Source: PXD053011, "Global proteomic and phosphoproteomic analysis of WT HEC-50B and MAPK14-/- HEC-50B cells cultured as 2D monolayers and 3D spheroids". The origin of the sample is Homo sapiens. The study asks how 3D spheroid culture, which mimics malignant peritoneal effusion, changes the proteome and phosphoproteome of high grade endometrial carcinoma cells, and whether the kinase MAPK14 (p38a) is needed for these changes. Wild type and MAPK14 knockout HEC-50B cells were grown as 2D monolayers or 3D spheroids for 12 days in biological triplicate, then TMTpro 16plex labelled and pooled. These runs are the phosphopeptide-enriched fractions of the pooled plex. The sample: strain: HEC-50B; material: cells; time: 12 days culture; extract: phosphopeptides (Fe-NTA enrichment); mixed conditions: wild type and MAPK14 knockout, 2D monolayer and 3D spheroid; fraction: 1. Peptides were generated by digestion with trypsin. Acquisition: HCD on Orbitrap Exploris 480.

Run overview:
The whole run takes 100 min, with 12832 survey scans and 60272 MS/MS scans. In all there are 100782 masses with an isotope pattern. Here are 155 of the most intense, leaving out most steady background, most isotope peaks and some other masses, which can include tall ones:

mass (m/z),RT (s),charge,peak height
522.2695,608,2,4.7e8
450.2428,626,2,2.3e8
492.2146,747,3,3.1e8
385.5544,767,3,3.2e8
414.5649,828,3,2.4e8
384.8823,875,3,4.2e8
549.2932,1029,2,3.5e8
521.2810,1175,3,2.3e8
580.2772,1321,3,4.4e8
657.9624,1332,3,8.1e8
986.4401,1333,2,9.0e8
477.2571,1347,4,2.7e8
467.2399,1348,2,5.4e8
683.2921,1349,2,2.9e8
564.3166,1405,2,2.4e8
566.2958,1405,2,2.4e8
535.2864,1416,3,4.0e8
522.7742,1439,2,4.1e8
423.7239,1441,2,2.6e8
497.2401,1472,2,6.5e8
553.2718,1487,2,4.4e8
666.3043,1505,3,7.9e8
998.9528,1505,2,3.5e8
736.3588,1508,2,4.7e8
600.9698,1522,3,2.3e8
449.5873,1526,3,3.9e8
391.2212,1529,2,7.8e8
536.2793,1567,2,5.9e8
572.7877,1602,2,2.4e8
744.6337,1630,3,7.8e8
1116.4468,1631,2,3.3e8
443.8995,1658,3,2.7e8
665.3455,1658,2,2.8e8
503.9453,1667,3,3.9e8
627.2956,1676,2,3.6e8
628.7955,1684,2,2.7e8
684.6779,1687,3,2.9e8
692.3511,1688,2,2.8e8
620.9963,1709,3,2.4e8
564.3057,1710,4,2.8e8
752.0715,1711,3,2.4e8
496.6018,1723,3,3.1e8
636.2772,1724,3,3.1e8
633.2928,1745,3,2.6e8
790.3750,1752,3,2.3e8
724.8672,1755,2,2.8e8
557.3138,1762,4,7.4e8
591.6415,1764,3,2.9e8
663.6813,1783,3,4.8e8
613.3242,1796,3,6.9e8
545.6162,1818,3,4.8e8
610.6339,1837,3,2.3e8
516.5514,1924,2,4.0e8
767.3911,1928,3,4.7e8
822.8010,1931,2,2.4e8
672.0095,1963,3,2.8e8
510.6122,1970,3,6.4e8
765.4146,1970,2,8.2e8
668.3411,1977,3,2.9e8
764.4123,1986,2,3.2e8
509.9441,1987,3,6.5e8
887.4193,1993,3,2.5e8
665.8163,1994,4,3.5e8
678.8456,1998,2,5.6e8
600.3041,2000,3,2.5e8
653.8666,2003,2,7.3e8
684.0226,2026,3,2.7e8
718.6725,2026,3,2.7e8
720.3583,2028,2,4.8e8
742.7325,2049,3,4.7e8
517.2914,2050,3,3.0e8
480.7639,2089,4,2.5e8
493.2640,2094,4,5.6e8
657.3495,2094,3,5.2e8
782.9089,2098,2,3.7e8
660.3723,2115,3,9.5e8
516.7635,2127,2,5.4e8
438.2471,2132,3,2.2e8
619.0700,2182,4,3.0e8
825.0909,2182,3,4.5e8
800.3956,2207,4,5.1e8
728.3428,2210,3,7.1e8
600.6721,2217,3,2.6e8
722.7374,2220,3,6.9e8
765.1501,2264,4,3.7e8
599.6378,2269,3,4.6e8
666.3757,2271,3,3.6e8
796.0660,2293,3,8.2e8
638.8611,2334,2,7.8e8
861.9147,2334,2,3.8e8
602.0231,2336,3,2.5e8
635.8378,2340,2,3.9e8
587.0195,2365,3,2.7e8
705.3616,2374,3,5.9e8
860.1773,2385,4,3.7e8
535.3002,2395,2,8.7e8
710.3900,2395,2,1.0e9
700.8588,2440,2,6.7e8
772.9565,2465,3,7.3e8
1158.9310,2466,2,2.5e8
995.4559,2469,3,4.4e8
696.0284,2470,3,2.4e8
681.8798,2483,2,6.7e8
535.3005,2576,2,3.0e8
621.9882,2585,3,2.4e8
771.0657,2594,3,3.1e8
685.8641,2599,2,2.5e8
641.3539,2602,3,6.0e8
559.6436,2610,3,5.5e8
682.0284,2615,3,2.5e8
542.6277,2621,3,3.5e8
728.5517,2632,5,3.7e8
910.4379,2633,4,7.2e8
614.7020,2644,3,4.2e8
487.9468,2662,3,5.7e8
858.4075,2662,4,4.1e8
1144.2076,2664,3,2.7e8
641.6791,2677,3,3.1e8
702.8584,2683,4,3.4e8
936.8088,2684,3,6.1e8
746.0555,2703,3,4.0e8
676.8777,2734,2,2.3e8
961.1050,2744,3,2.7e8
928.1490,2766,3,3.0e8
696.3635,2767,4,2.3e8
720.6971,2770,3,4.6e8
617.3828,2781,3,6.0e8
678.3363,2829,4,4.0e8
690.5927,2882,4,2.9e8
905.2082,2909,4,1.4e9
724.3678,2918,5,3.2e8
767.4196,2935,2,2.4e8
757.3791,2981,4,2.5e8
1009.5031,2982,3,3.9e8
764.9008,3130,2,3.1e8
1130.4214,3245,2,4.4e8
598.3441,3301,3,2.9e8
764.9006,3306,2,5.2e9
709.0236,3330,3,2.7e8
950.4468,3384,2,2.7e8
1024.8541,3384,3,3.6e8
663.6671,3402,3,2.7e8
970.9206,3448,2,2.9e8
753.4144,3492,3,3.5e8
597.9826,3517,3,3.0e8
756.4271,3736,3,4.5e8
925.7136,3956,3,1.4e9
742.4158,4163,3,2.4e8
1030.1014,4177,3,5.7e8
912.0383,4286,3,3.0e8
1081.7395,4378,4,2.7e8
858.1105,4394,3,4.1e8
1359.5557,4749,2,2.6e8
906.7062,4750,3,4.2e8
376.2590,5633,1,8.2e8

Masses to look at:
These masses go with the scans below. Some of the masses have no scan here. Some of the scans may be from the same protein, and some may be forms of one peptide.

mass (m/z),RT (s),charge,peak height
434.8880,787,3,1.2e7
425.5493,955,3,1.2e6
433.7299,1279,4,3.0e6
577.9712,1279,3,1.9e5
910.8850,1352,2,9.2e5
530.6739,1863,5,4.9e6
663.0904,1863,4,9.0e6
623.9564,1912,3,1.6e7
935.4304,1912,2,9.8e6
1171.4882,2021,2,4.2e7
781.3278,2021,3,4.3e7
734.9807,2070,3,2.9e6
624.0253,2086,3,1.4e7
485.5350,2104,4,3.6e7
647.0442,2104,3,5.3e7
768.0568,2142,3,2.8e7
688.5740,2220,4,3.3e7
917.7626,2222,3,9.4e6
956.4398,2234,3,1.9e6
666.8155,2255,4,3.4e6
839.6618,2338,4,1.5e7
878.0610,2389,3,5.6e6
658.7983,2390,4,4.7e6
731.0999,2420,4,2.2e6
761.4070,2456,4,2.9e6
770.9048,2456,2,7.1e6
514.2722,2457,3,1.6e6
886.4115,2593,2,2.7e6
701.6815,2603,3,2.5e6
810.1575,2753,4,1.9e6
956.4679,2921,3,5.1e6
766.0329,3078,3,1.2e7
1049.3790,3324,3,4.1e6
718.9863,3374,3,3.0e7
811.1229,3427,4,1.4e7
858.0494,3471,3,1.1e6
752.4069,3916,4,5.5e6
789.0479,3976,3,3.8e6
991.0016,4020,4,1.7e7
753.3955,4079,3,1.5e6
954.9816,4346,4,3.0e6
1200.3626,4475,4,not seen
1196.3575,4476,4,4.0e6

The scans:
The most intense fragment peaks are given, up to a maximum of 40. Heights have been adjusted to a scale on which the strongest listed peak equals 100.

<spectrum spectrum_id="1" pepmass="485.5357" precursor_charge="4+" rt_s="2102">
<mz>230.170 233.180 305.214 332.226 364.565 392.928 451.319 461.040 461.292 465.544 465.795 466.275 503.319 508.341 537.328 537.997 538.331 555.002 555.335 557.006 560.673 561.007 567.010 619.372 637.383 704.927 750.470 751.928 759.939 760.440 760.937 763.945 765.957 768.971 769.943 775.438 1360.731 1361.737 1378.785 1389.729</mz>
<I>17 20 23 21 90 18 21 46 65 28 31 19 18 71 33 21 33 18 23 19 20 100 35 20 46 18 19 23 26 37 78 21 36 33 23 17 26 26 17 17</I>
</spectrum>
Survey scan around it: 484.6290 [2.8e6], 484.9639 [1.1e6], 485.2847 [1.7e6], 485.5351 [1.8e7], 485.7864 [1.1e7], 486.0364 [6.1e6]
Annotation: 451.319 = y1 | 508.341 = y2 | 637.383 = y3 | 750.470 = y4 | 619.372 = y3-H2O | 503.319 = b3-NH3 2+ | 461.040 = precursor-H3PO4 4+ | 305.214 = intact tag | 461.292 = precursor-H3PO4 4+ M+1
Best hit: [+304.2071]-K[+304.2071]RES[+79.9663]IEGK[+304.2071] (99%)

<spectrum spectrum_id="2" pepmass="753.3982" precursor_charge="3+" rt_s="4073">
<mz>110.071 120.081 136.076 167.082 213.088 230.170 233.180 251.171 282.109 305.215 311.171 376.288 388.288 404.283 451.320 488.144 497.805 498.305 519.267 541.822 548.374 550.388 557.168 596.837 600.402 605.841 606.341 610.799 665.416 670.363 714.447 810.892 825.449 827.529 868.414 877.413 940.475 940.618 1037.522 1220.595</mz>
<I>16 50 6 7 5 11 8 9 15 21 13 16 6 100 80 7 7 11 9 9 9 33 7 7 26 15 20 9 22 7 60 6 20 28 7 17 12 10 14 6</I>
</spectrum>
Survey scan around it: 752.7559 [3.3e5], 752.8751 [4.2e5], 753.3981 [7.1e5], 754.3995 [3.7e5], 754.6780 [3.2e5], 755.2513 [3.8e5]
Annotation: 451.320 = y1 | 550.388 = y2 | 665.416 = y3 | 825.449 = y4 | 940.475 = y5 | 1037.522 = y6 | 519.267 = y6 2+ | 404.283 = b1 | 600.402 = b3 | 714.447 = b4 | 827.529 = b5 | 940.618 = b6 | 1220.595 = y8-H3PO4 | 610.799 = y8-H3PO4 2+ | 376.288 = a1 | 213.088 = int PD | 311.171 = int PVN | 488.144 = int PDC[+57.0215]D | 305.215 = intact tag
Best hit: [+304.2071]-VPVNLLNS[+79.9663]PDC[+57.0215]DVK[+304.2071] (99%)

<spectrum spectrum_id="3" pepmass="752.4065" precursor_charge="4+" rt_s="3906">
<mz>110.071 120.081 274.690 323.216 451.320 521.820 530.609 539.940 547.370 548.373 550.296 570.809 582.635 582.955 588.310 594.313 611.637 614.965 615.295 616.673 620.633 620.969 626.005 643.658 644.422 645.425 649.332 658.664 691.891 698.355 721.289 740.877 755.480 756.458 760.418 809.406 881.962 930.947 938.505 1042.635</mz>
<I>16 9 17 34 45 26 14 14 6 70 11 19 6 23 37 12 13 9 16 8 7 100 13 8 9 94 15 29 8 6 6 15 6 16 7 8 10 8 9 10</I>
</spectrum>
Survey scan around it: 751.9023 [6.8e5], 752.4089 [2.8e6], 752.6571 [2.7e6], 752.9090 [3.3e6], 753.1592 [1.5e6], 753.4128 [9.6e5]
Annotation: 451.320 = y1 | 548.373 = y2 | 274.690 = y2 2+ | 645.425 = y3 | 323.216 = y3 2+ | 570.809 = b7 2+ | 740.877 = b10 2+ | 809.406 = b11 2+ | 539.940 = b11 3+ | 582.955 = b12 3+ | 930.947 = b13 2+ | 620.969 = b13 3+ | 658.664 = b14 3+ | 756.458 = y4-NH3 | 1042.635 = b7-H3PO4 | 521.820 = b7-H3PO4 2+ | 691.891 = b10-H3PO4 2+ | 760.418 = b11-H3PO4 2+ | 881.962 = b13-H3PO4 2+ | 938.505 = b14-H3PO4 2+ | 721.289 = int PENHEN | 110.071 = imm. H | 120.081 = imm. F
Best hit: [+304.2071]-SLLNART[+79.9663]PENHENLFLQPPK[+304.2071] (70%); else [+304.2071]-S[+79.9663]LLNARTPENHENLFLQPPK[+304.2071] (20%)
These differ only in where the modification sits.

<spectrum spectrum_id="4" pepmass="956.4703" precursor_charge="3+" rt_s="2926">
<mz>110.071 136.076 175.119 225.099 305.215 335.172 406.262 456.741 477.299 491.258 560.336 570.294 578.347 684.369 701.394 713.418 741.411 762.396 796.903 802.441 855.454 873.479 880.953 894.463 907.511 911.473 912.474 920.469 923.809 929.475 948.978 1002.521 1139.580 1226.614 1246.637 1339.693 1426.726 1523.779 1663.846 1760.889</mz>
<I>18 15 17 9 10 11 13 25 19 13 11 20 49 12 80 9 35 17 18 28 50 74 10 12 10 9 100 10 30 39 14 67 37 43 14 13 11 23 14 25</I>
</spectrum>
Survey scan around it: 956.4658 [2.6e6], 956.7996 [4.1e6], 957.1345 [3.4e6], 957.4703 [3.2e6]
Annotation: 175.119 = y1 | 491.258 = y4 | 701.394 = y6 | 802.441 = y7 | 873.479 = y8 | 1002.521 = y9 | 1139.580 = y10 | 570.294 = y10 2+ | 1226.614 = y11 | 1339.693 = y12 | 1426.726 = y13 | 1523.779 = y14 | 762.396 = y14 2+ | 406.262 = b1 | 477.299 = b2 | 578.347 = b3 | 741.411 = b4 | 855.454 = b5 | 912.474 = b6 | 684.369 = y6-NH3 | 796.903 = y15-H3PO4 2+ | 1663.846 = y16-H3PO4 | 1760.889 = y17-H3PO4 | 880.953 = y17-H3PO4 2+ | 929.475 = y18-H3PO4 2+ | 560.336 = b3-H2O | 894.463 = b6-H2O | 1246.637 = b10-H3PO4 | 948.978 = b16-H3PO4 2+ | 713.418 = a4 | 923.809 = precursor-H3PO4 3+ | 225.099 = int SH | 110.071 = imm. H | 136.076 = imm. Y | 305.215 = intact tag
Best hit: [+304.2071]-TATYNGPPAS[+79.9663]PSLSHEATPLSQTR (99%)

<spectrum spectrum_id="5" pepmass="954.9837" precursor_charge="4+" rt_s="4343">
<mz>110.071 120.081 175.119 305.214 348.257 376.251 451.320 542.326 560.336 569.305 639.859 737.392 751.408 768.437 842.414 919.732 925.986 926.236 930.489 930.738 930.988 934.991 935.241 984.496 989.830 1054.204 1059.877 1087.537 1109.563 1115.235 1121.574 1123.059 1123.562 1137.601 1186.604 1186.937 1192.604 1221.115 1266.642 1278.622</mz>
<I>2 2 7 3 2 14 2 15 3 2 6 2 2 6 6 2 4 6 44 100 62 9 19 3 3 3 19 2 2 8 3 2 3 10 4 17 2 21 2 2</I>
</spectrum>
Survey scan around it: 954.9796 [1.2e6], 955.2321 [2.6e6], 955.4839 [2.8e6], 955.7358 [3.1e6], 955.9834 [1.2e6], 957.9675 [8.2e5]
Annotation: 175.119 = y1 | 768.437 = y8 | 1137.601 = y12 | 569.305 = y12 2+ | 1266.642 = y13 | 842.414 = y16 2+ | 1087.537 = y20 2+ | 1123.059 = y21 2+ | 1221.115 = y23 2+ | 1278.622 = y24 2+ | 989.830 = y28 3+ | 1059.877 = y30 3+ | 376.251 = b1 | 751.408 = y8-NH3 | 542.326 = b3-H3PO4 | 639.859 = b10-H3PO4 2+ | 1109.563 = b18-NH3 2+ | 348.257 = a1 | 930.489 = precursor-H3PO4 4+ | 120.081 = imm. F | 305.214 = intact tag | 930.738 = precursor-H3PO4 4+ M+1 | 930.988 = precursor-H3PO4 4+ M+2 | 1123.562 = y21 2+ M+1
Best hit: [+304.2071]-APS[+79.9663]PLGPTRDPVATFLETC[+57.0215]REPGSQPAGPASLR (60%); else [+304.2071]-APSPLGPT[+79.9663]RDPVATFLETC[+57.0215]REPGSQPAGPASLR (30%)
These differ only in where the modification sits.

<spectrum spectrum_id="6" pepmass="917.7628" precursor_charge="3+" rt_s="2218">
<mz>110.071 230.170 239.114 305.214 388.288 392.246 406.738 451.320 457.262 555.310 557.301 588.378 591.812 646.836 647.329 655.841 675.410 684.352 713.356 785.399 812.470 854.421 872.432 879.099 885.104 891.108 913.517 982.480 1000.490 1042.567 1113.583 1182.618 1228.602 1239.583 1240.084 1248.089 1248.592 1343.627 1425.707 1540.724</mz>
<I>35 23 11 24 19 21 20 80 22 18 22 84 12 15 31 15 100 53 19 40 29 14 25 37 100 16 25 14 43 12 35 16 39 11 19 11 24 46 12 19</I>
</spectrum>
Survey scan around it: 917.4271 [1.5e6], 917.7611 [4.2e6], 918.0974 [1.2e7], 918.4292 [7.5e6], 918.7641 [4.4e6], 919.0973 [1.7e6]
Annotation: 451.320 = y1 | 588.378 = y2 | 675.410 = y3 | 812.470 = y4 | 406.738 = y4 2+ | 913.517 = y5 | 457.262 = y5 2+ | 1042.567 = y6 | 557.301 = y7 2+ | 392.246 = b1 | 555.310 = b2 | 684.352 = b3 | 785.399 = b4 | 872.432 = b5 | 1000.490 = b6 | 1113.583 = b7 | 1228.602 = b8 | 1343.627 = b9 | 1182.618 = y8-H3PO4 | 591.812 = y8-H3PO4 2+ | 655.841 = y9-H3PO4 2+ | 1425.707 = y10-H3PO4 | 713.356 = y10-H3PO4 2+ | 854.421 = b5-H2O | 982.480 = b6-H2O | 885.104 = precursor-H3PO4 3+ | 239.114 = int TH | 110.071 = imm. H | 305.214 = intact tag
Best hit: [+304.2071]-SYETSQLDDQS[+79.9663]AETHSHK[+304.2071] (99%)

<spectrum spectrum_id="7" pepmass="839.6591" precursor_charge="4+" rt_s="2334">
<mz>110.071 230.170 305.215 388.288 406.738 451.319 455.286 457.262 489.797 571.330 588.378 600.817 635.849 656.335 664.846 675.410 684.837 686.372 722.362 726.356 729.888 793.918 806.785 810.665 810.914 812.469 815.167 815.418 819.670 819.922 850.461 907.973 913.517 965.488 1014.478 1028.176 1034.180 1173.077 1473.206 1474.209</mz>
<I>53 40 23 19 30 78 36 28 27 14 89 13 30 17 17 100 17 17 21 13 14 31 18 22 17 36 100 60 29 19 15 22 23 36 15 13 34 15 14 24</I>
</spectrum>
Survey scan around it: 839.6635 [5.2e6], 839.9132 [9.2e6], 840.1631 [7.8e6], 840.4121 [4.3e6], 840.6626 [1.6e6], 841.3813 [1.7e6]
Against scan 6, the neutral mass is about 604.34 Da heavier. Recurring here: that scan's y1, y2, y3, y4, y4 2+, y5 and y5 2+.
Annotation: 451.319 = y1 | 588.378 = y2 | 675.410 = y3 | 812.469 = y4 | 406.738 = y4 2+ | 913.517 = y5 | 457.262 = y5 2+ | 600.817 = y8 2+ | 664.846 = y9 2+ | 722.362 = y10 2+ | 455.286 = b3 2+ | 684.837 = b6 2+ | 1014.478 = b12 2+ | 656.335 = y9-NH3 2+ | 489.797 = b4-H3PO4 2+ | 571.330 = b5-H3PO4 2+ | 635.849 = b6-H3PO4 2+ | 686.372 = b7-H3PO4 2+ | 726.356 = b7-H2O 2+ | 729.888 = b8-H3PO4 2+ | 793.918 = b9-H3PO4 2+ | 850.461 = b10-H3PO4 2+ | 907.973 = b11-H3PO4 2+ | 965.488 = b12-H3PO4 2+ | 1173.077 = b16-H3PO4 2+ | 815.167 = precursor-H3PO4 4+ | 110.071 = imm. H | 305.215 = intact tag | 815.418 = precursor-H3PO4 4+ M+1
Best hit: [+304.2071]-GK[+304.2071]DS[+79.9663]YETSQLDDQSAETHSHK[+304.2071] (99%)

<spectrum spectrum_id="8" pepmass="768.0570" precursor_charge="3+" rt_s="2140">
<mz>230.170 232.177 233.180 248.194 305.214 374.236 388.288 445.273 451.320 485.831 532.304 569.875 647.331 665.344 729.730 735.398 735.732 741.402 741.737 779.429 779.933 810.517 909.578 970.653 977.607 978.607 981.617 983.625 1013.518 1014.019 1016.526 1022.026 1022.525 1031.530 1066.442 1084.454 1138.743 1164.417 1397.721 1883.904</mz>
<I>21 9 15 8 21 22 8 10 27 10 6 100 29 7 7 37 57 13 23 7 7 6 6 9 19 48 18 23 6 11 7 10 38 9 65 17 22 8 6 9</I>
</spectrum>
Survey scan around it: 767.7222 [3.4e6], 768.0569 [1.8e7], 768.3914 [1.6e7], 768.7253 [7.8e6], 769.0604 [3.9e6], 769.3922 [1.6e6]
Annotation: 451.320 = y1 | 970.653 = y3 | 485.831 = y3 2+ | 1138.743 = y5 | 569.875 = y5 2+ | 779.429 = y9 2+ | 1164.417 = b8 | 445.273 = b2-H3PO4 | 532.304 = b3-H3PO4 | 647.331 = b4-H3PO4 | 1066.442 = b8-H3PO4 | 735.398 = precursor-H3PO4 3+ | 305.214 = intact tag | 735.732 = precursor-H3PO4 3+ M+1 | 779.933 = y9 2+ M+1
Best hit: [+304.2071]-S[+79.9663]ASDSGC[+57.0215]DPASK[+304.2071]K[+304.2071] (80%); else [+304.2071]-SAS[+79.9663]DSGC[+57.0215]DPASK[+304.2071]K[+304.2071] (15%)
These differ only in where the modification sits.

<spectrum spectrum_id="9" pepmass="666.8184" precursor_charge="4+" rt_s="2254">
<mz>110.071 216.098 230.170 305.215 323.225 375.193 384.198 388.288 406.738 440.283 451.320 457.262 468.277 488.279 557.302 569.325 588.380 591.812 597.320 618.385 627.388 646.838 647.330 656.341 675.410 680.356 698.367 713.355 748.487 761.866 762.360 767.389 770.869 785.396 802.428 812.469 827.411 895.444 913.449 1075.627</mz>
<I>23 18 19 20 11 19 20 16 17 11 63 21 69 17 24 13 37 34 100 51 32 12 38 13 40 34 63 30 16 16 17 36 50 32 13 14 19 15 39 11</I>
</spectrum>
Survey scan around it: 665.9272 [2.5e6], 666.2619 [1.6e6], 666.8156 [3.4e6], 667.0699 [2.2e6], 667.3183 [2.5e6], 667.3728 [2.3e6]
Relative to scan 6, the neutral mass is about 87.02 Da lighter. The peaks in common include that scan's y1, y2, y3, y4, y4 2+, y5 2+ and y7 2+. Shifted by that mass: scan 6's b2 to 468.277 (b1 here), b3 to 597.320 (b2 here), b4 to 698.367 (b3 here), b5 to 785.396 (b4 here), b6 to 913.449 (b5 here).
Annotation: 451.320 = y1 | 588.380 = y2 | 675.410 = y3 | 812.469 = y4 | 406.738 = y4 2+ | 457.262 = y5 2+ | 557.302 = y7 2+ | 468.277 = b1 | 597.320 = b2 | 698.367 = b3 | 785.396 = b4 | 913.449 = b5 | 591.812 = y8-H3PO4 2+ | 713.355 = y10-H3PO4 2+ | 770.869 = y11-H3PO4 2+ | 827.411 = y12-H3PO4 2+ | 680.356 = b3-H2O | 767.389 = b4-H2O | 895.444 = b5-H2O | 440.283 = a1 | 569.325 = a2 | 216.098 = int SQ | 110.071 = imm. H | 305.215 = intact tag
Best hit: [+304.2071]-YETSQLDDQS[+79.9663]AETHSHK[+304.2071] (98%)

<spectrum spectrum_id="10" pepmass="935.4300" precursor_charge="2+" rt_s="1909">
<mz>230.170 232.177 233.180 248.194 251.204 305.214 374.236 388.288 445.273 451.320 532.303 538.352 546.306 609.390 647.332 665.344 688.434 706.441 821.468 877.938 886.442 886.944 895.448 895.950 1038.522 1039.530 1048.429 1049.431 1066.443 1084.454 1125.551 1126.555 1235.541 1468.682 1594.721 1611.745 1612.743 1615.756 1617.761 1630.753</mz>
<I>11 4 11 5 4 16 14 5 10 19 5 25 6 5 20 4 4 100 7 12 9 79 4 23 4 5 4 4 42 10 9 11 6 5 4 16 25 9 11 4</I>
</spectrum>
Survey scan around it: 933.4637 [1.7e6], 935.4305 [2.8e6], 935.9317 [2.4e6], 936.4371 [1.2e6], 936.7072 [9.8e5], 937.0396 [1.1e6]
Annotation: 451.320 = y1 | 538.352 = y2 | 609.390 = y3 | 706.441 = y4 | 821.468 = y5 | 1038.522 = y7 | 1125.551 = y8 | 688.434 = y4-H2O | 445.273 = b2-H3PO4 | 532.303 = b3-H3PO4 | 647.332 = b4-H3PO4 | 1066.443 = b8-H3PO4 | 886.442 = precursor-H3PO4 2+ | 305.214 = intact tag | 1039.530 = y7 M+1 | 1126.555 = y8 M+1
Best hit: [+304.2071]-S[+79.9663]ASDSGC[+57.0215]DPASK[+304.2071] (95%)

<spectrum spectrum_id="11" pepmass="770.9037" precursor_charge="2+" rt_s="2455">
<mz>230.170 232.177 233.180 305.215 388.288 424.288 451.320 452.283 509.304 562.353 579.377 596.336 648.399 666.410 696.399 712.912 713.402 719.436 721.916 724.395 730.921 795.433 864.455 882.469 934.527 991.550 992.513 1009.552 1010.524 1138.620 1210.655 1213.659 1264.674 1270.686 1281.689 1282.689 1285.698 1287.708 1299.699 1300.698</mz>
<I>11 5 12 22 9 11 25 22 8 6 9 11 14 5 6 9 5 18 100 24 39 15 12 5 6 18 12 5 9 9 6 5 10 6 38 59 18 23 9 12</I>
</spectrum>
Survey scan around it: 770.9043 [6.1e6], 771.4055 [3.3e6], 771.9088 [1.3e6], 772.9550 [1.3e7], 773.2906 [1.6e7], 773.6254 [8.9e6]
Annotation: 451.320 = y1 | 579.377 = y2 | 452.283 = b1 | 509.304 = b2 | 596.336 = b3 | 724.395 = b4 | 795.433 = b5 | 562.353 = y2-NH3 | 648.399 = y3-H3PO4 | 719.436 = y4-H3PO4 | 934.527 = y6-H3PO4 | 991.550 = y7-H3PO4 | 864.455 = b6-H3PO4 | 992.513 = b7-H3PO4 | 424.288 = a1 | 696.399 = a4 | 721.916 = precursor-H3PO4 2+ | 305.215 = intact tag
Best hit: [+304.2071]-FGSQAS[+79.9663]QK[+304.2071] (99%)

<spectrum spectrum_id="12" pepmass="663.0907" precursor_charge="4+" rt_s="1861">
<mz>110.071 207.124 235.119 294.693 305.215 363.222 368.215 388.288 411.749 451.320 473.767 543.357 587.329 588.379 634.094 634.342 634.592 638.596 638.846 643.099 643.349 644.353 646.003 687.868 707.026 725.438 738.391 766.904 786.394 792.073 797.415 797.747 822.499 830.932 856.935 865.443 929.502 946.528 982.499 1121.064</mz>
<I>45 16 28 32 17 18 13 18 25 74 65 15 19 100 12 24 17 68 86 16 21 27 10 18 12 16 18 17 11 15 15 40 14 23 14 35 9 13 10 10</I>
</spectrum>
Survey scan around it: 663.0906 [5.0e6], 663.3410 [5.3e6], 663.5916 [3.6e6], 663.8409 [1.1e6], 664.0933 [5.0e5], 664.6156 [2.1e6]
Annotation: 451.320 = y1 | 588.379 = y2 | 294.693 = y2 2+ | 725.438 = y3 | 363.222 = y3 2+ | 411.749 = y4 2+ | 946.528 = b6 | 473.767 = b6 2+ | 587.329 = b8 2+ | 644.353 = b9 2+ | 687.868 = b10 2+ | 738.391 = b11 2+ | 766.904 = b12 2+ | 830.932 = b13 2+ | 543.357 = b2-NH3 | 929.502 = b6-NH3 | 865.443 = b14-H3PO4 2+ | 982.499 = b16-H3PO4 2+ | 638.596 = precursor-H3PO4 4+ | 207.124 = int PH-CO | 235.119 = int PH | 110.071 = imm. H | 305.215 = intact tag | 638.846 = precursor-H3PO4 4+ M+1
Best hit: [+304.2071]-VRPSSDLNNSTGQS[+79.9663]PHHK[+304.2071] (99%)

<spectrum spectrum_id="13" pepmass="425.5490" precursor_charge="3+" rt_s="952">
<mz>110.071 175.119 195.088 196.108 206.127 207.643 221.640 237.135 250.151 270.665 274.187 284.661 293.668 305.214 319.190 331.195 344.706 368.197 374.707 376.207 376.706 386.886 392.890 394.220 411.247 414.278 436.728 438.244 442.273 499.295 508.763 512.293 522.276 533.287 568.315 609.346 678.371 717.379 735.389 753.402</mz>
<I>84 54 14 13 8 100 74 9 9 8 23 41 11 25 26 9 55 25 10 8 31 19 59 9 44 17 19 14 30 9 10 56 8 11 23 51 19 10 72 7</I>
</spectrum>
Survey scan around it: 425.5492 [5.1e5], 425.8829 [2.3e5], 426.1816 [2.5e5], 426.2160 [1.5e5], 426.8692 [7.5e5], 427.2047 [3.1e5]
Annotation: 175.119 = y1 | 274.187 = y2 | 411.247 = y3 | 206.127 = y3 2+ | 512.293 = y4 | 609.346 = y5 | 442.273 = b1 | 221.640 = b1 2+ | 499.295 = b2 | 250.151 = b2 2+ | 394.220 = y3-NH3 | 678.371 = y6-H3PO4 | 735.389 = y7-H3PO4 | 368.197 = y7-H3PO4 2+ | 568.315 = b3-H3PO4 | 284.661 = b3-H3PO4 2+ | 414.278 = a1 | 392.890 = precursor-H3PO4 3+ | 237.135 = int HV | 110.071 = imm. H | 305.214 = intact tag
Best hit: [+304.2071]-HGS[+79.9663]PTHVR (99%)

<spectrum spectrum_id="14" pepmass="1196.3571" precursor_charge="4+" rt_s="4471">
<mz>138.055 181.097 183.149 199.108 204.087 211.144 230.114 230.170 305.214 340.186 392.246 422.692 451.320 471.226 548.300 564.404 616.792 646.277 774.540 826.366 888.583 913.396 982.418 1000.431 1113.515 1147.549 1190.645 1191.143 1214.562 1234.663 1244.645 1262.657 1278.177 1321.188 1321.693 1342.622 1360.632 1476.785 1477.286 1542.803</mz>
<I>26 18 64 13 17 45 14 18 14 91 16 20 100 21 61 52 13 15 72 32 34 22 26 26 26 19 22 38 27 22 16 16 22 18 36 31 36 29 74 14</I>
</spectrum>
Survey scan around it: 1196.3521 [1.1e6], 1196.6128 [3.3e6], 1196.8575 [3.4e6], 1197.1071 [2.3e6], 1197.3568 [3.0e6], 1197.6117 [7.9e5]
Annotation: 451.320 = y1 | 564.404 = y2 | 774.540 = y4 | 888.583 = y5 | 1190.645 = y19 2+ | 1321.188 = y22 2+ | 1476.785 = y25 2+ | 392.246 = b1 | 646.277 = b3 | 1360.632 = b10 | 548.300 = b3-H3PO4 | 826.366 = b5-H2O | 913.396 = b6-H2O | 1000.431 = b7-H2O | 1113.515 = b8-H2O | 1214.562 = b9-H2O | 1262.657 = b10-H3PO4 | 1342.622 = b10-H2O | 181.097 = int PT-H2O | 183.149 = int PI-CO | 199.108 = int PT | 211.144 = int PI | 230.114 = int TQ | 340.186 = int PIE | 471.226 = int PIEM | 305.214 = intact tag | 1191.143 = y19 2+ M+1 | 1321.693 = y22 2+ M+1 | 1477.286 = y25 2+ M+1
Best hit: [+304.2071]-SSS[+79.9663]PTSSLTQPIEMPTLSSSPTEERPTVGPGQQDNPLLK[+304.2071] (65%); else [+304.2071]-SS[+79.9663]SPTSSLTQPIEMPTLSSSPTEERPTVGPGQQDNPLLK[+304.2071] (25%)
These differ only in where the modification sits.

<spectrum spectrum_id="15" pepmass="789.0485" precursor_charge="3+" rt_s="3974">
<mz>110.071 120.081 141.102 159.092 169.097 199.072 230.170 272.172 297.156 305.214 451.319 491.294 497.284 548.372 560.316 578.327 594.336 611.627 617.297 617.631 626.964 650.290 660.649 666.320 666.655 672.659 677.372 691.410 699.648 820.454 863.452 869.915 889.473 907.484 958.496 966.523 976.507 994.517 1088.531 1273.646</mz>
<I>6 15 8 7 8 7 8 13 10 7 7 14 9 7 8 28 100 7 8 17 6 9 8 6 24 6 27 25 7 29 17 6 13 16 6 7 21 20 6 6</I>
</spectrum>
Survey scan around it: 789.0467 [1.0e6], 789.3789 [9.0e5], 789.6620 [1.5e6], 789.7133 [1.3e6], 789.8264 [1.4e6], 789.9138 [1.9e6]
Annotation: 272.172 = y2 | 497.284 = y4 | 594.336 = y5 | 491.294 = b1 | 578.327 = b2 | 691.410 = b3 | 820.454 = b4 | 907.484 = b5 | 994.517 = b6 | 677.372 = y6-H3PO4 | 863.452 = y7-H3PO4 | 560.316 = b2-H2O | 889.473 = b5-H2O | 976.507 = b6-H2O | 1273.646 = b9-NH3 | 966.523 = a6 | 141.102 = int PA-CO | 169.097 = int PA | 297.156 = int PAQ | 159.092 = imm. W | 305.214 = intact tag
Best hit: [+304.2071]-WSLESSPAQNWT[+79.9663]PPQPR (99%)

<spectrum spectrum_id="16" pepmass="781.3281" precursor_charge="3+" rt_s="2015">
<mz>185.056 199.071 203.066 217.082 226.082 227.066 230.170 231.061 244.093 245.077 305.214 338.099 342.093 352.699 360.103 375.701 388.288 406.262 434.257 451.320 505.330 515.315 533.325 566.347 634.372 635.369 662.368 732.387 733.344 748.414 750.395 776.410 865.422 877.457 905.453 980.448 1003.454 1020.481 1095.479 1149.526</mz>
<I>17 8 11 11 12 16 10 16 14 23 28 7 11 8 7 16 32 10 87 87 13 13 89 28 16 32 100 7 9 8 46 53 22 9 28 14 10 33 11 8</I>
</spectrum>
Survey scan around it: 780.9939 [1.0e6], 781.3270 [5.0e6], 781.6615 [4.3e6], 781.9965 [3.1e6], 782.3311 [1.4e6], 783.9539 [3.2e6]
Annotation: 451.320 = y1 | 566.347 = y2 | 733.344 = y3 | 434.257 = b1 | 533.325 = b2 | 662.368 = b3 | 776.410 = b4 | 905.453 = b5 | 1020.481 = b6 | 1149.526 = b7 | 635.369 = y3-H3PO4 | 750.395 = y4-H3PO4 | 375.701 = y4-H3PO4 2+ | 865.422 = y5-H3PO4 | 980.448 = y6-H3PO4 | 1095.479 = y7-H3PO4 | 515.315 = b2-H2O | 1003.454 = b6-NH3 | 406.262 = a1 | 505.330 = a2 | 634.372 = a3 | 748.414 = a4 | 877.457 = a5 | 203.066 = int DD-CO | 217.082 = int ED-CO | 226.082 = int EN-H2O | 227.066 = int ED-H2O | 231.061 = int DD | 244.093 = int EN | 245.077 = int ED | 342.093 = int DED-H2O | 360.103 = int DED | 305.214 = intact tag
Best hit: [+304.2071]-EVENEDEDDDDS[+79.9663]DK[+304.2071] (99%)

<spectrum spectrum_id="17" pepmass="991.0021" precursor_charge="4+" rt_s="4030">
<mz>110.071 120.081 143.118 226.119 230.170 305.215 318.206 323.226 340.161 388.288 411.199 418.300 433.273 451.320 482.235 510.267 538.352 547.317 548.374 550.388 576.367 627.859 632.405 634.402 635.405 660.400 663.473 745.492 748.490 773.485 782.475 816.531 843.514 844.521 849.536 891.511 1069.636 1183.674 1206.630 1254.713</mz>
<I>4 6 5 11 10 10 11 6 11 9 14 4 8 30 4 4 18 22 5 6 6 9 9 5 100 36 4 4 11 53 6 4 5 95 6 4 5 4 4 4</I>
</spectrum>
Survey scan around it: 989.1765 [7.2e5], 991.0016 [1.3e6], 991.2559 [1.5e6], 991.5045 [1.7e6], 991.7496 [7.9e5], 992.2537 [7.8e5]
Annotation: 451.320 = y1 | 538.352 = y2 | 635.405 = y3 | 318.206 = y3 2+ | 748.490 = y4 | 849.536 = y5 | 843.514 = y9 2+ | 433.273 = b1 | 547.317 = b2 | 660.400 = b3 | 773.485 = b4 | 844.521 = b5 | 1069.636 = b7 | 1183.674 = b8 | 1254.713 = b9 | 632.405 = a3 | 745.492 = a4 | 816.531 = a5 | 226.119 = int PQ | 340.161 = int PQN | 411.199 = int APQN | 510.267 = int PQNAV | 120.081 = imm. F | 305.215 = intact tag
Best hit: [+304.2071]-QNLLAPQNAVS[+79.9663]S[+79.9663]EETNDFK[+304.2071]QETLPSK[+304.2071] (50%); else [+304.2071]-QNLLAPQNAVS[+79.9663]SEET[+79.9663]NDFK[+304.2071]QETLPSK[+304.2071] (25%); else [+304.2071]-QNLLAPQNAVSS[+79.9663]EET[+79.9663]NDFK[+304.2071]QETLPSK[+304.2071] (25%)
These differ only in where the modification sits.

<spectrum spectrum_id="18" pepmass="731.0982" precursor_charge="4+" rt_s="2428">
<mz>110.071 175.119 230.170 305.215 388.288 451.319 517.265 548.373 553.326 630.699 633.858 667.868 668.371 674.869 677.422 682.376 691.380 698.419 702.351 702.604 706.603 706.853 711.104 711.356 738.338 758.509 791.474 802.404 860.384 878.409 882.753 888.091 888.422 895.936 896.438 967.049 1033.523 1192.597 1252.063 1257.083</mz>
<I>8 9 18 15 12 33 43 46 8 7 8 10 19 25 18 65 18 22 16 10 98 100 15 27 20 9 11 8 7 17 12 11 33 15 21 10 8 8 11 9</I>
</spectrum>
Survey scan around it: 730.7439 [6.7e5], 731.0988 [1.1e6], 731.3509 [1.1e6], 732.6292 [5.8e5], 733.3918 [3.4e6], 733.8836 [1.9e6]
Annotation: 451.319 = y1 | 791.474 = y4 | 553.326 = y7 2+ | 674.869 = y10 2+ | 1033.523 = b7 | 517.265 = b7 2+ | 895.936 = y15-H3PO4 2+ | 802.404 = b5-NH3 | 738.338 = b12-H3PO4 2+ | 706.603 = precursor-H3PO4 4+ | 305.215 = intact tag | 706.853 = precursor-H3PO4 4+ M+1 | 896.438 = y15-H3PO4 2+ M+1
Best hit: [+304.2071]-GDRGEVDSNGS[+79.9663]DGGEASRGPWK[+304.2071] (35%); else [+304.2071]-GDRGEVDS[+79.9663]NGSDGGEASRGPWK[+304.2071] (25%)
These differ only in where the modification sits.

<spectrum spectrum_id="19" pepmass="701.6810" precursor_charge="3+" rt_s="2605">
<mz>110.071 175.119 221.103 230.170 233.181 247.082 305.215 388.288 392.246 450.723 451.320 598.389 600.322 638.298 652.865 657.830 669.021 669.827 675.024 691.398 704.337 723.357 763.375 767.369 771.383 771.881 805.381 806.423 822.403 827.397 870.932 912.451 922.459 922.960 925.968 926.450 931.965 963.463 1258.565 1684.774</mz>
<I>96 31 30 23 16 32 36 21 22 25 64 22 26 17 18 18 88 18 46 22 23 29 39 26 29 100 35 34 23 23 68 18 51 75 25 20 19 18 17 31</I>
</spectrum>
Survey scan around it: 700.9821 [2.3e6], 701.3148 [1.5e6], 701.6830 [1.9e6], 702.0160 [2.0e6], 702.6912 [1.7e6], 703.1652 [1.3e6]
Annotation: 451.320 = y1 | 598.389 = y2 | 392.246 = b1 | 691.398 = b4 | 806.423 = b5 | 669.827 = b10 2+ | 600.322 = y8-H3PO4 2+ | 657.830 = y9-H3PO4 2+ | 704.337 = b11-H3PO4 2+ | 669.021 = precursor-H3PO4 3+ | 305.215 = intact tag
Best hit: [+304.2071]-SLADDSSSRDS[+79.9663]FK[+304.2071] (90%)

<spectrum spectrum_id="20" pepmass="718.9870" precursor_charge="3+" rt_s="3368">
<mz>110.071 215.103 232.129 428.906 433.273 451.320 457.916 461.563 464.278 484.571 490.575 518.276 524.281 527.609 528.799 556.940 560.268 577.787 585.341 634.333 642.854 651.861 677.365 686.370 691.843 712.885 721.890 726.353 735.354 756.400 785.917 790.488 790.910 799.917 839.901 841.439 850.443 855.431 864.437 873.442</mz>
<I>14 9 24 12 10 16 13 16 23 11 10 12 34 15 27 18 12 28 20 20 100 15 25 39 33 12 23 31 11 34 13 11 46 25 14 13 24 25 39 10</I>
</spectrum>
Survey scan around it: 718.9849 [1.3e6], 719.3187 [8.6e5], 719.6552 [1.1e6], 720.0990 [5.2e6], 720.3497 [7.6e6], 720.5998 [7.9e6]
Annotation: 232.129 = y2 | 577.787 = b6 2+ | 634.333 = b7 2+ | 691.843 = b8 2+ | 735.354 = b9 2+ | 215.103 = y2-NH3 | 790.488 = b4-H3PO4 | 464.278 = b5-H3PO4 2+ | 528.799 = b6-H3PO4 2+ | 585.341 = b7-H3PO4 2+ | 642.854 = b8-H3PO4 2+ | 686.370 = b9-H3PO4 2+ | 726.353 = b9-H2O 2+ | 721.890 = b10-H3PO4 2+ | 110.071 = imm. H
Best hit: [+304.2071]-FRIS[+79.9663]HELDSAS[+79.9663]SEVN (50%); else [+304.2071]-FRIS[+79.9663]HELDSASS[+79.9663]EVN (45%)
These differ only in where the modification sits.

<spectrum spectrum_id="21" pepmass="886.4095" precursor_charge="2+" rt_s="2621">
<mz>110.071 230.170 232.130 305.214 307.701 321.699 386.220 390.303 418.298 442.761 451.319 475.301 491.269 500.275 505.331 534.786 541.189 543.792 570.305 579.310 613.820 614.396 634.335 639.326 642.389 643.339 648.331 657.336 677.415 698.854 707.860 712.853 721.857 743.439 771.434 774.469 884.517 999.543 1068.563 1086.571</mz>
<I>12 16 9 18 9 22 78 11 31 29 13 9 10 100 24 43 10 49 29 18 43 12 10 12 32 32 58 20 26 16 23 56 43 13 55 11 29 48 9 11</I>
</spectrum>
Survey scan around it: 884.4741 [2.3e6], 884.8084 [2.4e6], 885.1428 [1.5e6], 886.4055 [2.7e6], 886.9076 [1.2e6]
Annotation: 232.130 = y2 | 418.298 = b1 | 505.331 = b2 | 642.389 = b3 | 771.434 = b4 | 884.517 = b5 | 999.543 = b6 | 500.275 = b6 2+ | 1086.571 = b7 | 543.792 = b7 2+ | 579.310 = b8 2+ | 491.269 = b6-H2O 2+ | 1068.563 = b7-H2O | 534.786 = b7-H2O 2+ | 570.305 = b8-H2O 2+ | 613.820 = b9-H3PO4 2+ | 657.336 = b10-H3PO4 2+ | 721.857 = b11-H3PO4 2+ | 390.303 = a1 | 614.396 = a3 | 743.439 = a4 | 110.071 = imm. H | 305.214 = intact tag
Best hit: [+304.2071]-ISHELDSAS[+79.9663]SEVN (85%); else [+304.2071]-ISHELDSASS[+79.9663]EVN (10%)
These differ only in where the modification sits.

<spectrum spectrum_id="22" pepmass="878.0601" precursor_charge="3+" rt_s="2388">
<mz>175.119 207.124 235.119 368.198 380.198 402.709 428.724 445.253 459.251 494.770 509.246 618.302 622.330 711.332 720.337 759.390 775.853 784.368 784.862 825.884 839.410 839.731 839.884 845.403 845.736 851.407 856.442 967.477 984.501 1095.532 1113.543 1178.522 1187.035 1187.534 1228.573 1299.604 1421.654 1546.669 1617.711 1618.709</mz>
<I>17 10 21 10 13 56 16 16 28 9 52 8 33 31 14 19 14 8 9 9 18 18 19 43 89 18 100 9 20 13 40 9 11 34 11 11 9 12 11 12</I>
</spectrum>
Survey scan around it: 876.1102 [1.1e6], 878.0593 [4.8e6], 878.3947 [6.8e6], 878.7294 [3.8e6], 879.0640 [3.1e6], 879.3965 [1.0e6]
Annotation: 175.119 = y1 | 509.246 = y4 | 622.330 = y5 | 759.390 = y6 | 380.198 = y6 2+ | 856.442 = y7 | 428.724 = y7 2+ | 984.501 = y8 | 1113.543 = y9 | 1228.573 = y10 | 1299.604 = y11 | 1546.669 = y13 | 1617.711 = y14 | 368.198 = b3 2+ | 839.410 = y7-NH3 | 967.477 = y8-NH3 | 1095.532 = y9-H2O | 402.709 = b4-H3PO4 2+ | 459.251 = b5-H3PO4 2+ | 494.770 = b6-H3PO4 2+ | 618.302 = b8-H3PO4 2+ | 1421.654 = b10-H3PO4 | 711.332 = b10-H3PO4 2+ | 775.853 = b11-H3PO4 2+ | 839.884 = b12-H3PO4 2+ | 845.403 = precursor-H3PO4 3+ | 207.124 = int PH-CO | 235.119 = int PH | 845.736 = precursor-H3PO4 3+ M+1 | 1618.709 = y14 M+1
Best hit: [+304.2071]-C[+57.0215]RNS[+79.9663]IASC[+57.0215]ADEQPHIGNYR (99%)

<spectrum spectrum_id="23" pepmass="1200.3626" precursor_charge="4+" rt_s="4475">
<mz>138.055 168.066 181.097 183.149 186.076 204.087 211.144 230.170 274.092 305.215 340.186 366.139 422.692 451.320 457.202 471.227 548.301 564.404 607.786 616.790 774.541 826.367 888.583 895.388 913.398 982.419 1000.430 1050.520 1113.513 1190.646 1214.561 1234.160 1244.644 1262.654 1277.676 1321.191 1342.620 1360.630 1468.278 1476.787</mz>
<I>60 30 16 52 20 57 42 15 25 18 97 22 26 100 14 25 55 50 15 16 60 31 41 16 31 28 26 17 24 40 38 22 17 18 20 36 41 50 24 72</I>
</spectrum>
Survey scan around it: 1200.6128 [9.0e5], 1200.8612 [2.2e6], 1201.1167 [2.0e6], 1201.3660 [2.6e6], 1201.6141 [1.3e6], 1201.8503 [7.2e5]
Annotation: 451.320 = y1 | 564.404 = y2 | 774.541 = y4 | 888.583 = y5 | 1190.646 = y19 2+ | 1234.160 = y20 2+ | 1277.676 = y21 2+ | 1321.191 = y22 2+ | 1476.787 = y25 2+ | 1360.630 = b10 | 1468.278 = y25-NH3 2+ | 548.301 = b3-H3PO4 | 826.367 = b5-H2O | 913.398 = b6-H2O | 1000.430 = b7-H2O | 1113.513 = b8-H2O | 1214.561 = b9-H2O | 1262.654 = b10-H3PO4 | 1342.620 = b10-H2O | 183.149 = int PI-CO | 211.144 = int PI | 340.186 = int PIE | 305.215 = intact tag
Best hit: [+304.2071]-SSS[+79.9663]PTSSLTQPIEM[+15.9949]PTLSSSPTEERPTVGPGQQDNPLLK[+304.2071] (55%); else [+304.2071]-SS[+79.9663]SPTSSLTQPIEM[+15.9949]PTLSSSPTEERPTVGPGQQDNPLLK[+304.2071] (15%); else [+304.2071]-S[+79.9663]SSPTSSLTQPIEM[+15.9949]PTLSSSPTEERPTVGPGQQDNPLLK[+304.2071] (15%)
These differ only in where the modification sits.

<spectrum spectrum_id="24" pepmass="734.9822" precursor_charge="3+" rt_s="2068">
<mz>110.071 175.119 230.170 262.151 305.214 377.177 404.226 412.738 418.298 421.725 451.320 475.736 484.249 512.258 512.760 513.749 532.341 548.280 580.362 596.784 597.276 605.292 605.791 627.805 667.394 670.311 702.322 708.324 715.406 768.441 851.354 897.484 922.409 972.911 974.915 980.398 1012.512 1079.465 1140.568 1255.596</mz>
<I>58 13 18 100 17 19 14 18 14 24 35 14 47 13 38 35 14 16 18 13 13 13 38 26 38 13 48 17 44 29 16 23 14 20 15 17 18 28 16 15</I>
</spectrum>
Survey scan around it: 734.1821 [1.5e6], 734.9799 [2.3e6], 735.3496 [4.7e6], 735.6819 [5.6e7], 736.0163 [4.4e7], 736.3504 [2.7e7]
Annotation: 175.119 = y1 | 262.151 = y2 | 377.177 = y3 | 851.354 = y7 | 980.398 = y8 | 1079.465 = y9 | 421.725 = b4 2+ | 580.362 = b2-H2O | 513.749 = b6-H3PO4 2+ | 627.805 = b8-H3PO4 2+ | 922.409 = b13-H3PO4 2+ | 702.322 = precursor-H3PO4 3+ | 110.071 = imm. H | 305.214 = intact tag
Best hit: [+304.2071]-HREDS[+79.9663]DVEMVEDDSR (99%)

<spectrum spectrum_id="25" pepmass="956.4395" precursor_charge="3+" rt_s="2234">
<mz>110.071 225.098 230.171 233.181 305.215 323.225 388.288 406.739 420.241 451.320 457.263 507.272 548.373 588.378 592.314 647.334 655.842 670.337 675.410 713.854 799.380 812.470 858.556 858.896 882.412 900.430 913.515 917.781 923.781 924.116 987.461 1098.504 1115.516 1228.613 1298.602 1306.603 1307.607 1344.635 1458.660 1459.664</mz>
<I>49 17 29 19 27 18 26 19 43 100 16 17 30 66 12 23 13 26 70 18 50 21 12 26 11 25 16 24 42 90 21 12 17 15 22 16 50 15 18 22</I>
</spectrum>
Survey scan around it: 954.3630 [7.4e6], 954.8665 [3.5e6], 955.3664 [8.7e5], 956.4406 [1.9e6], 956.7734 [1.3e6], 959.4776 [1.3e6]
Annotation: 451.320 = y1 | 588.378 = y2 | 675.410 = y3 | 812.470 = y4 | 406.739 = y4 2+ | 913.515 = y5 | 457.263 = y5 2+ | 420.241 = b1 | 507.272 = b2 | 670.337 = b3 | 799.380 = b4 | 900.430 = b5 | 987.461 = b6 | 1115.516 = b7 | 1228.613 = b8 | 1458.660 = b10 | 655.842 = y9-H3PO4 2+ | 882.412 = b5-H2O | 1098.504 = b7-NH3 | 225.098 = int HS | 110.071 = imm. H | 305.215 = intact tag | 1459.664 = b10 M+1
Best hit: [+304.2071]-DSYETSQLDDQS[+79.9663]AETHSHK[+304.2071] picked at isotope +1 (99%)

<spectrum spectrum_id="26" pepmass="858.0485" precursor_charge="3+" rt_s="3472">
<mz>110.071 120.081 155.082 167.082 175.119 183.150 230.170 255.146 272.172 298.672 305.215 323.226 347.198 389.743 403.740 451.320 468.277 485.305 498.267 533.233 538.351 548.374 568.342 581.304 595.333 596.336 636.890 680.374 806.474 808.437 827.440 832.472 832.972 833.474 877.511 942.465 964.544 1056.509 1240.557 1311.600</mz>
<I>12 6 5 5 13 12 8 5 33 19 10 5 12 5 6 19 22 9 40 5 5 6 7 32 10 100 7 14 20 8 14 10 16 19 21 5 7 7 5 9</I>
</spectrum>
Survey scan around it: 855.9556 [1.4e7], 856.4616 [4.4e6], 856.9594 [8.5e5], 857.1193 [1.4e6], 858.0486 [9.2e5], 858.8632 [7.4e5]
Annotation: 175.119 = y1 | 272.172 = y2 | 498.267 = y4 | 468.277 = b1 | 596.336 = b2 | 806.474 = b4 | 877.511 = b5 | 964.544 = b6 | 255.146 = y2-NH3 | 581.304 = y5-H3PO4 | 680.374 = y6-H3PO4 | 827.440 = y7-H3PO4 | 942.465 = y8-H3PO4 | 1056.509 = y9-H3PO4 | 568.342 = a2 | 120.081 = imm. F | 305.215 = intact tag
Best hit: [+304.2071]-YQPLASTAS[+79.9663]DNDFVT[+79.9663]PEPR (65%); else [+304.2071]-YQPLAST[+79.9663]ASDNDFVT[+79.9663]PEPR (30%)
These differ only in where the modification sits.

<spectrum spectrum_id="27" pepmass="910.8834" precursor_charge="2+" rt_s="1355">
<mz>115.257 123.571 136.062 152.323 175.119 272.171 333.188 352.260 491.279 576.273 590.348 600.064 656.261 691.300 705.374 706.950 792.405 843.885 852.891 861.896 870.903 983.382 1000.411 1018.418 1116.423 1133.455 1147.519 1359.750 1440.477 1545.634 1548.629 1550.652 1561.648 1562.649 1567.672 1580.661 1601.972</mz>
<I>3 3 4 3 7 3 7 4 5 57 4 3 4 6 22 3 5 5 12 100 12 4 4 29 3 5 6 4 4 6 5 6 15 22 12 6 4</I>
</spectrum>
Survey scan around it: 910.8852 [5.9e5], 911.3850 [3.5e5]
Annotation: 175.119 = y1 | 333.188 = y3 | 576.273 = y6 | 691.300 = y7 | 491.279 = b2 | 590.348 = b3 | 705.374 = b4 | 792.405 = b5 | 1018.418 = y11-H3PO4 | 1133.455 = y12-H3PO4 | 1147.519 = b9-H3PO4 | 861.896 = precursor-H3PO4 2+
Best hit: [+304.2071]-GEVDSNGS[+79.9663]DGGEASR (95%)

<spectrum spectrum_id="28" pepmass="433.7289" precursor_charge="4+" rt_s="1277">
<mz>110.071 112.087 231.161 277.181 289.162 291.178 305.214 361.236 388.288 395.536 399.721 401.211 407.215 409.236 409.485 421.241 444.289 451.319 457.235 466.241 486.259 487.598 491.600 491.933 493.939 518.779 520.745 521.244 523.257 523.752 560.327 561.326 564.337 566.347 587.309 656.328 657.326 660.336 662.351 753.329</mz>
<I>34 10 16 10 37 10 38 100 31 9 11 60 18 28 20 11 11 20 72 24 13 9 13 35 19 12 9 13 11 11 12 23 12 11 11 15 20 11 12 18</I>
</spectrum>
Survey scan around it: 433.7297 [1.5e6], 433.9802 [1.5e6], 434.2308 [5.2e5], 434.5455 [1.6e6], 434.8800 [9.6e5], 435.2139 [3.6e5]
Annotation: 451.319 = y1 | 361.236 = y3 2+ | 231.161 = b1 2+ | 518.779 = y6-H3PO4 2+ | 587.309 = y7-H3PO4 2+ | 291.178 = b2-NH3 2+ | 399.721 = b4-H3PO4 2+ | 457.235 = b5-H3PO4 2+ | 409.236 = precursor-H3PO4 4+ | 110.071 = imm. H | 112.087 = imm. R-NH3 | 305.214 = intact tag | 409.485 = precursor-H3PO4 4+ M+1
Best hit: [+304.2071]-RHMS[+79.9663]DNRK[+304.2071] (85%)

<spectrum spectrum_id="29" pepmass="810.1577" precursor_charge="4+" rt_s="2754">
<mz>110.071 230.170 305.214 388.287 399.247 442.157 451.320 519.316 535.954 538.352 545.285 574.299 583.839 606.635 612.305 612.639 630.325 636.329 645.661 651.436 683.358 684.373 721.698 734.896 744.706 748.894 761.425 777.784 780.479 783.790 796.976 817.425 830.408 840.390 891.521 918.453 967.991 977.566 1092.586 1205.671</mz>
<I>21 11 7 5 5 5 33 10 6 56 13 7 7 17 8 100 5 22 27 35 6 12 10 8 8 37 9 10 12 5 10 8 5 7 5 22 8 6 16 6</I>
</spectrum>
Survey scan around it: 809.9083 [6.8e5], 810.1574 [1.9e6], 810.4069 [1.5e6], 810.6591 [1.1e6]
Annotation: 451.320 = y1 | 538.352 = y2 | 651.436 = y3 | 780.479 = y4 | 519.316 = b4 2+ | 583.839 = b5 2+ | 684.373 = b7 2+ | 748.894 = b8 2+ | 817.425 = b9 2+ | 545.285 = b9 3+ | 574.299 = b10 3+ | 918.453 = b11 2+ | 612.639 = b11 3+ | 967.991 = b12 2+ | 645.661 = b12 3+ | 683.358 = b13 3+ | 721.698 = b14 3+ | 977.566 = y6-H3PO4 | 1092.586 = y7-H3PO4 | 1205.671 = y8-H3PO4 | 110.071 = imm. H | 305.214 = intact tag
Best hit: [+304.2071]-K[+304.2071]ANDESNEHSDVIDS[+79.9663]QELSK[+304.2071] (99%)

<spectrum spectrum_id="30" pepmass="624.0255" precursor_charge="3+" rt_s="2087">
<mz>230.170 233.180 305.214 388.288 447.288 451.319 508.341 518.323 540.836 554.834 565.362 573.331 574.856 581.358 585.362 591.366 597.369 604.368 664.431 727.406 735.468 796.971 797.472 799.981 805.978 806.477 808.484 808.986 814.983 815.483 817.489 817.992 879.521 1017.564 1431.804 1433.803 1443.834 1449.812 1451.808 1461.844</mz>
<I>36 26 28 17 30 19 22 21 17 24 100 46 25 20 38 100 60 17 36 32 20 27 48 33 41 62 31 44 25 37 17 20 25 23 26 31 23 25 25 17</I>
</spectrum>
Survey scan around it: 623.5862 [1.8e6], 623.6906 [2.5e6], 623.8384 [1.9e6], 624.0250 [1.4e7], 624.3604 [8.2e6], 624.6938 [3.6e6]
Annotation: 451.319 = y1 | 508.341 = y2 | 565.362 = y3 | 664.431 = y4 | 735.468 = y5 | 879.521 = y7 | 447.288 = b3-H3PO4 2+ | 554.834 = b6-H3PO4 2+ | 604.368 = b7-H3PO4 2+ | 591.366 = precursor-H3PO4 3+ | 305.214 = intact tag
Best hit: [+304.2071]-K[+304.2071]SS[+79.9663]GSAVGGK[+304.2071] (80%); else [+304.2071]-K[+304.2071]S[+79.9663]SGSAVGGK[+304.2071] (20%)
These differ only in where the modification sits.

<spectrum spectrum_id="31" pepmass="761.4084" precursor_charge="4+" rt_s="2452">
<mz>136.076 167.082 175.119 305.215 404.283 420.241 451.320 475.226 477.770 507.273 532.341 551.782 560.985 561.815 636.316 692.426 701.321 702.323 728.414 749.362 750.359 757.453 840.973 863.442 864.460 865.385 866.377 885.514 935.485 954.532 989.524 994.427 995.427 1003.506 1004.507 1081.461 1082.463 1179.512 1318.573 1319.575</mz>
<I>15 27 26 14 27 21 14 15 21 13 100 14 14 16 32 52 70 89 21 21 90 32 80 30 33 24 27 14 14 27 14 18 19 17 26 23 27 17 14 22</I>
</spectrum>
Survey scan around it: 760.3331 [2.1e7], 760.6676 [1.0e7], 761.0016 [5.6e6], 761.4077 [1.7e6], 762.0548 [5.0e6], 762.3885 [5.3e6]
Annotation: 451.320 = y1 | 692.426 = y4 | 840.973 = y11 2+ | 560.985 = y11 3+ | 404.283 = b1 | 532.341 = b2 | 757.453 = b4 | 885.514 = b5 | 954.532 = b6-H3PO4 | 305.215 = intact tag
Best hit: [+304.2071]-VQPQQS[+79.9663]PAAAPGGTDEK[+304.2071]PSGK[+304.2071] (90%)

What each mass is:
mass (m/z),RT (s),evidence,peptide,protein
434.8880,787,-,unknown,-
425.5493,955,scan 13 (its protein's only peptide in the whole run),[+304.2071]-HGS[+79.9663]PTHVR,RPRD2 (rests on one peptide)
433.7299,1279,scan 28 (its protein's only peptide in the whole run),[+304.2071]-RHMS[+79.9663]DNRK[+304.2071],SCAF4 (rests on one peptide)
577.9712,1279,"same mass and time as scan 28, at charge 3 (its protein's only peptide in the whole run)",[+304.2071]-RHMS[+79.9663]DNRK[+304.2071],SCAF4 (rests on one peptide)
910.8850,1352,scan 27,[+304.2071]-GEVDSNGS[+79.9663]DGGEASR,KDM3B
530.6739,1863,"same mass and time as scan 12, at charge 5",[+304.2071]-VRPSSDLNNSTGQS[+79.9663]PHHK[+304.2071],MARK3
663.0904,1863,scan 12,[+304.2071]-VRPSSDLNNSTGQS[+79.9663]PHHK[+304.2071],MARK3
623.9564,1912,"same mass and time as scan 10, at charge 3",[+304.2071]-S[+79.9663]ASDSGC[+57.0215]DPASK[+304.2071],KDM3B
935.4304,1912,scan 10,[+304.2071]-S[+79.9663]ASDSGC[+57.0215]DPASK[+304.2071],KDM3B
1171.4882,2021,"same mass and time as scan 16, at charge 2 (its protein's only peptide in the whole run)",[+304.2071]-EVENEDEDDDDS[+79.9663]DK[+304.2071],BCCIP (rests on one peptide)
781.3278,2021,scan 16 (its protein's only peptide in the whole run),[+304.2071]-EVENEDEDDDDS[+79.9663]DK[+304.2071],BCCIP (rests on one peptide)
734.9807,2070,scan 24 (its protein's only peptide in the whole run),[+304.2071]-HREDS[+79.9663]DVEMVEDDSR,MLH1 (rests on one peptide)
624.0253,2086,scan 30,[+304.2071]-K[+304.2071]SS[+79.9663]GSAVGGK[+304.2071] (site uncertain),MARK3
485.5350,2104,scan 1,[+304.2071]-K[+304.2071]RES[+79.9663]IEGK[+304.2071],KDM3B
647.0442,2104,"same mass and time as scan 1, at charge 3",[+304.2071]-K[+304.2071]RES[+79.9663]IEGK[+304.2071],KDM3B
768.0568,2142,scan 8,[+304.2071]-S[+79.9663]ASDSGC[+57.0215]DPASK[+304.2071]K[+304.2071] (site uncertain),KDM3B
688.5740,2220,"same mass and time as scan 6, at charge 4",[+304.2071]-SYETSQLDDQS[+79.9663]AETHSHK[+304.2071],SPP1
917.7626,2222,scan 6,[+304.2071]-SYETSQLDDQS[+79.9663]AETHSHK[+304.2071],SPP1
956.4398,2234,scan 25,[+304.2071]-DSYETSQLDDQS[+79.9663]AETHSHK[+304.2071] picked at isotope +1,SPP1
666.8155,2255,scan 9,[+304.2071]-YETSQLDDQS[+79.9663]AETHSHK[+304.2071],SPP1
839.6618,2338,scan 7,[+304.2071]-GK[+304.2071]DS[+79.9663]YETSQLDDQSAETHSHK[+304.2071],SPP1
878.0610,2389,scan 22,[+304.2071]-C[+57.0215]RNS[+79.9663]IASC[+57.0215]ADEQPHIGNYR,MARK3
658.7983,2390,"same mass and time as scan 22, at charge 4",[+304.2071]-C[+57.0215]RNS[+79.9663]IASC[+57.0215]ADEQPHIGNYR,MARK3
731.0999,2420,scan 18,[+304.2071]-GDRGEVDSNGS[+79.9663]DGGEASRGPWK[+304.2071] (only a guess),"KDM3B, if the peptide is right"
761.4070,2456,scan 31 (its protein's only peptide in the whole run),[+304.2071]-VQPQQS[+79.9663]PAAAPGGTDEK[+304.2071]PSGK[+304.2071],PSMD2 (rests on one peptide)
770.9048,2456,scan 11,[+304.2071]-FGSQAS[+79.9663]QK[+304.2071],ARFGAP1
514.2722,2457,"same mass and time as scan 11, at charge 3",[+304.2071]-FGSQAS[+79.9663]QK[+304.2071],ARFGAP1
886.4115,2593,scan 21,[+304.2071]-ISHELDSAS[+79.9663]SEVN (site uncertain),SPP1
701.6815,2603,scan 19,[+304.2071]-SLADDSSSRDS[+79.9663]FK[+304.2071],KDM3B
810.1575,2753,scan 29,[+304.2071]-K[+304.2071]ANDESNEHSDVIDS[+79.9663]QELSK[+304.2071],SPP1
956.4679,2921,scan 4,[+304.2071]-TATYNGPPAS[+79.9663]PSLSHEATPLSQTR,MARK3
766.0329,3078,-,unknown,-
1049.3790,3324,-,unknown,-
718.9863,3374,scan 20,[+304.2071]-FRIS[+79.9663]HELDSAS[+79.9663]SEVN (site uncertain),SPP1
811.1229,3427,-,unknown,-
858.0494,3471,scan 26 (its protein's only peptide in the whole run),[+304.2071]-YQPLASTAS[+79.9663]DNDFVT[+79.9663]PEPR (site uncertain),NCAPD2 (rests on one peptide)
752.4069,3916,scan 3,[+304.2071]-SLLNART[+79.9663]PENHENLFLQPPK[+304.2071] (site uncertain),KDM3B
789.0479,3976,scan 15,[+304.2071]-WSLESSPAQNWT[+79.9663]PPQPR,ARFGAP1
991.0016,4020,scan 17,[+304.2071]-QNLLAPQNAVS[+79.9663]S[+79.9663]EETNDFK[+304.2071]QETLPSK[+304.2071] (site uncertain),SPP1
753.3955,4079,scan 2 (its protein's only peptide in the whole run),[+304.2071]-VPVNLLNS[+79.9663]PDC[+57.0215]DVK[+304.2071],TTK (rests on one peptide)
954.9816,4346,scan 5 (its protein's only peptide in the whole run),[+304.2071]-APS[+79.9663]PLGPTRDPVATFLETC[+57.0215]REPGSQPAGPASLR (site uncertain),FAAP100 (rests on one peptide)
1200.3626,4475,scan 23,[+304.2071]-SSS[+79.9663]PTSSLTQPIEM[+15.9949]PTLSSSPTEERPTVGPGQQDNPLLK[+304.2071] (site uncertain),KDM3B
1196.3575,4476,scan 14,[+304.2071]-SSS[+79.9663]PTSSLTQPIEMPTLSSSPTEERPTVGPGQQDNPLLK[+304.2071] (site uncertain),KDM3B

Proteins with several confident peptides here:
- Scans 1, 3, 8, 10, 14, 19, 23 and 27: 7 peptides of Lysine-specific demethylase 3B (KDM3B, Q7LBC6). These scans cover residues 275-282, 289-301, 307-321, 546-558, 608-627 and 725-763 of its 1761 residues. Scan 18 may belong here too.
- Scans 4, 12, 22 and 30: 4 peptides of MAP/microtubule affinity-regulating kinase 3 (MARK3, P27448). These scans cover residues 39-57, 387-404, 454-463 and 574-597 of its 753 residues.
- Scans 6, 7, 9, 17, 20, 21, 25 and 29: 8 peptides of Osteopontin (SPP1, P10451). These scans cover residues 52-77, 221-241, 249-268 and 300-314 of its 314 residues.
- Scans 11 and 15: 2 peptides of ADP-ribosylation factor GTPase-activating protein 1 (ARFGAP1, Q8N6T3). These scans cover residues 124-140 and 232-239 of its 406 residues.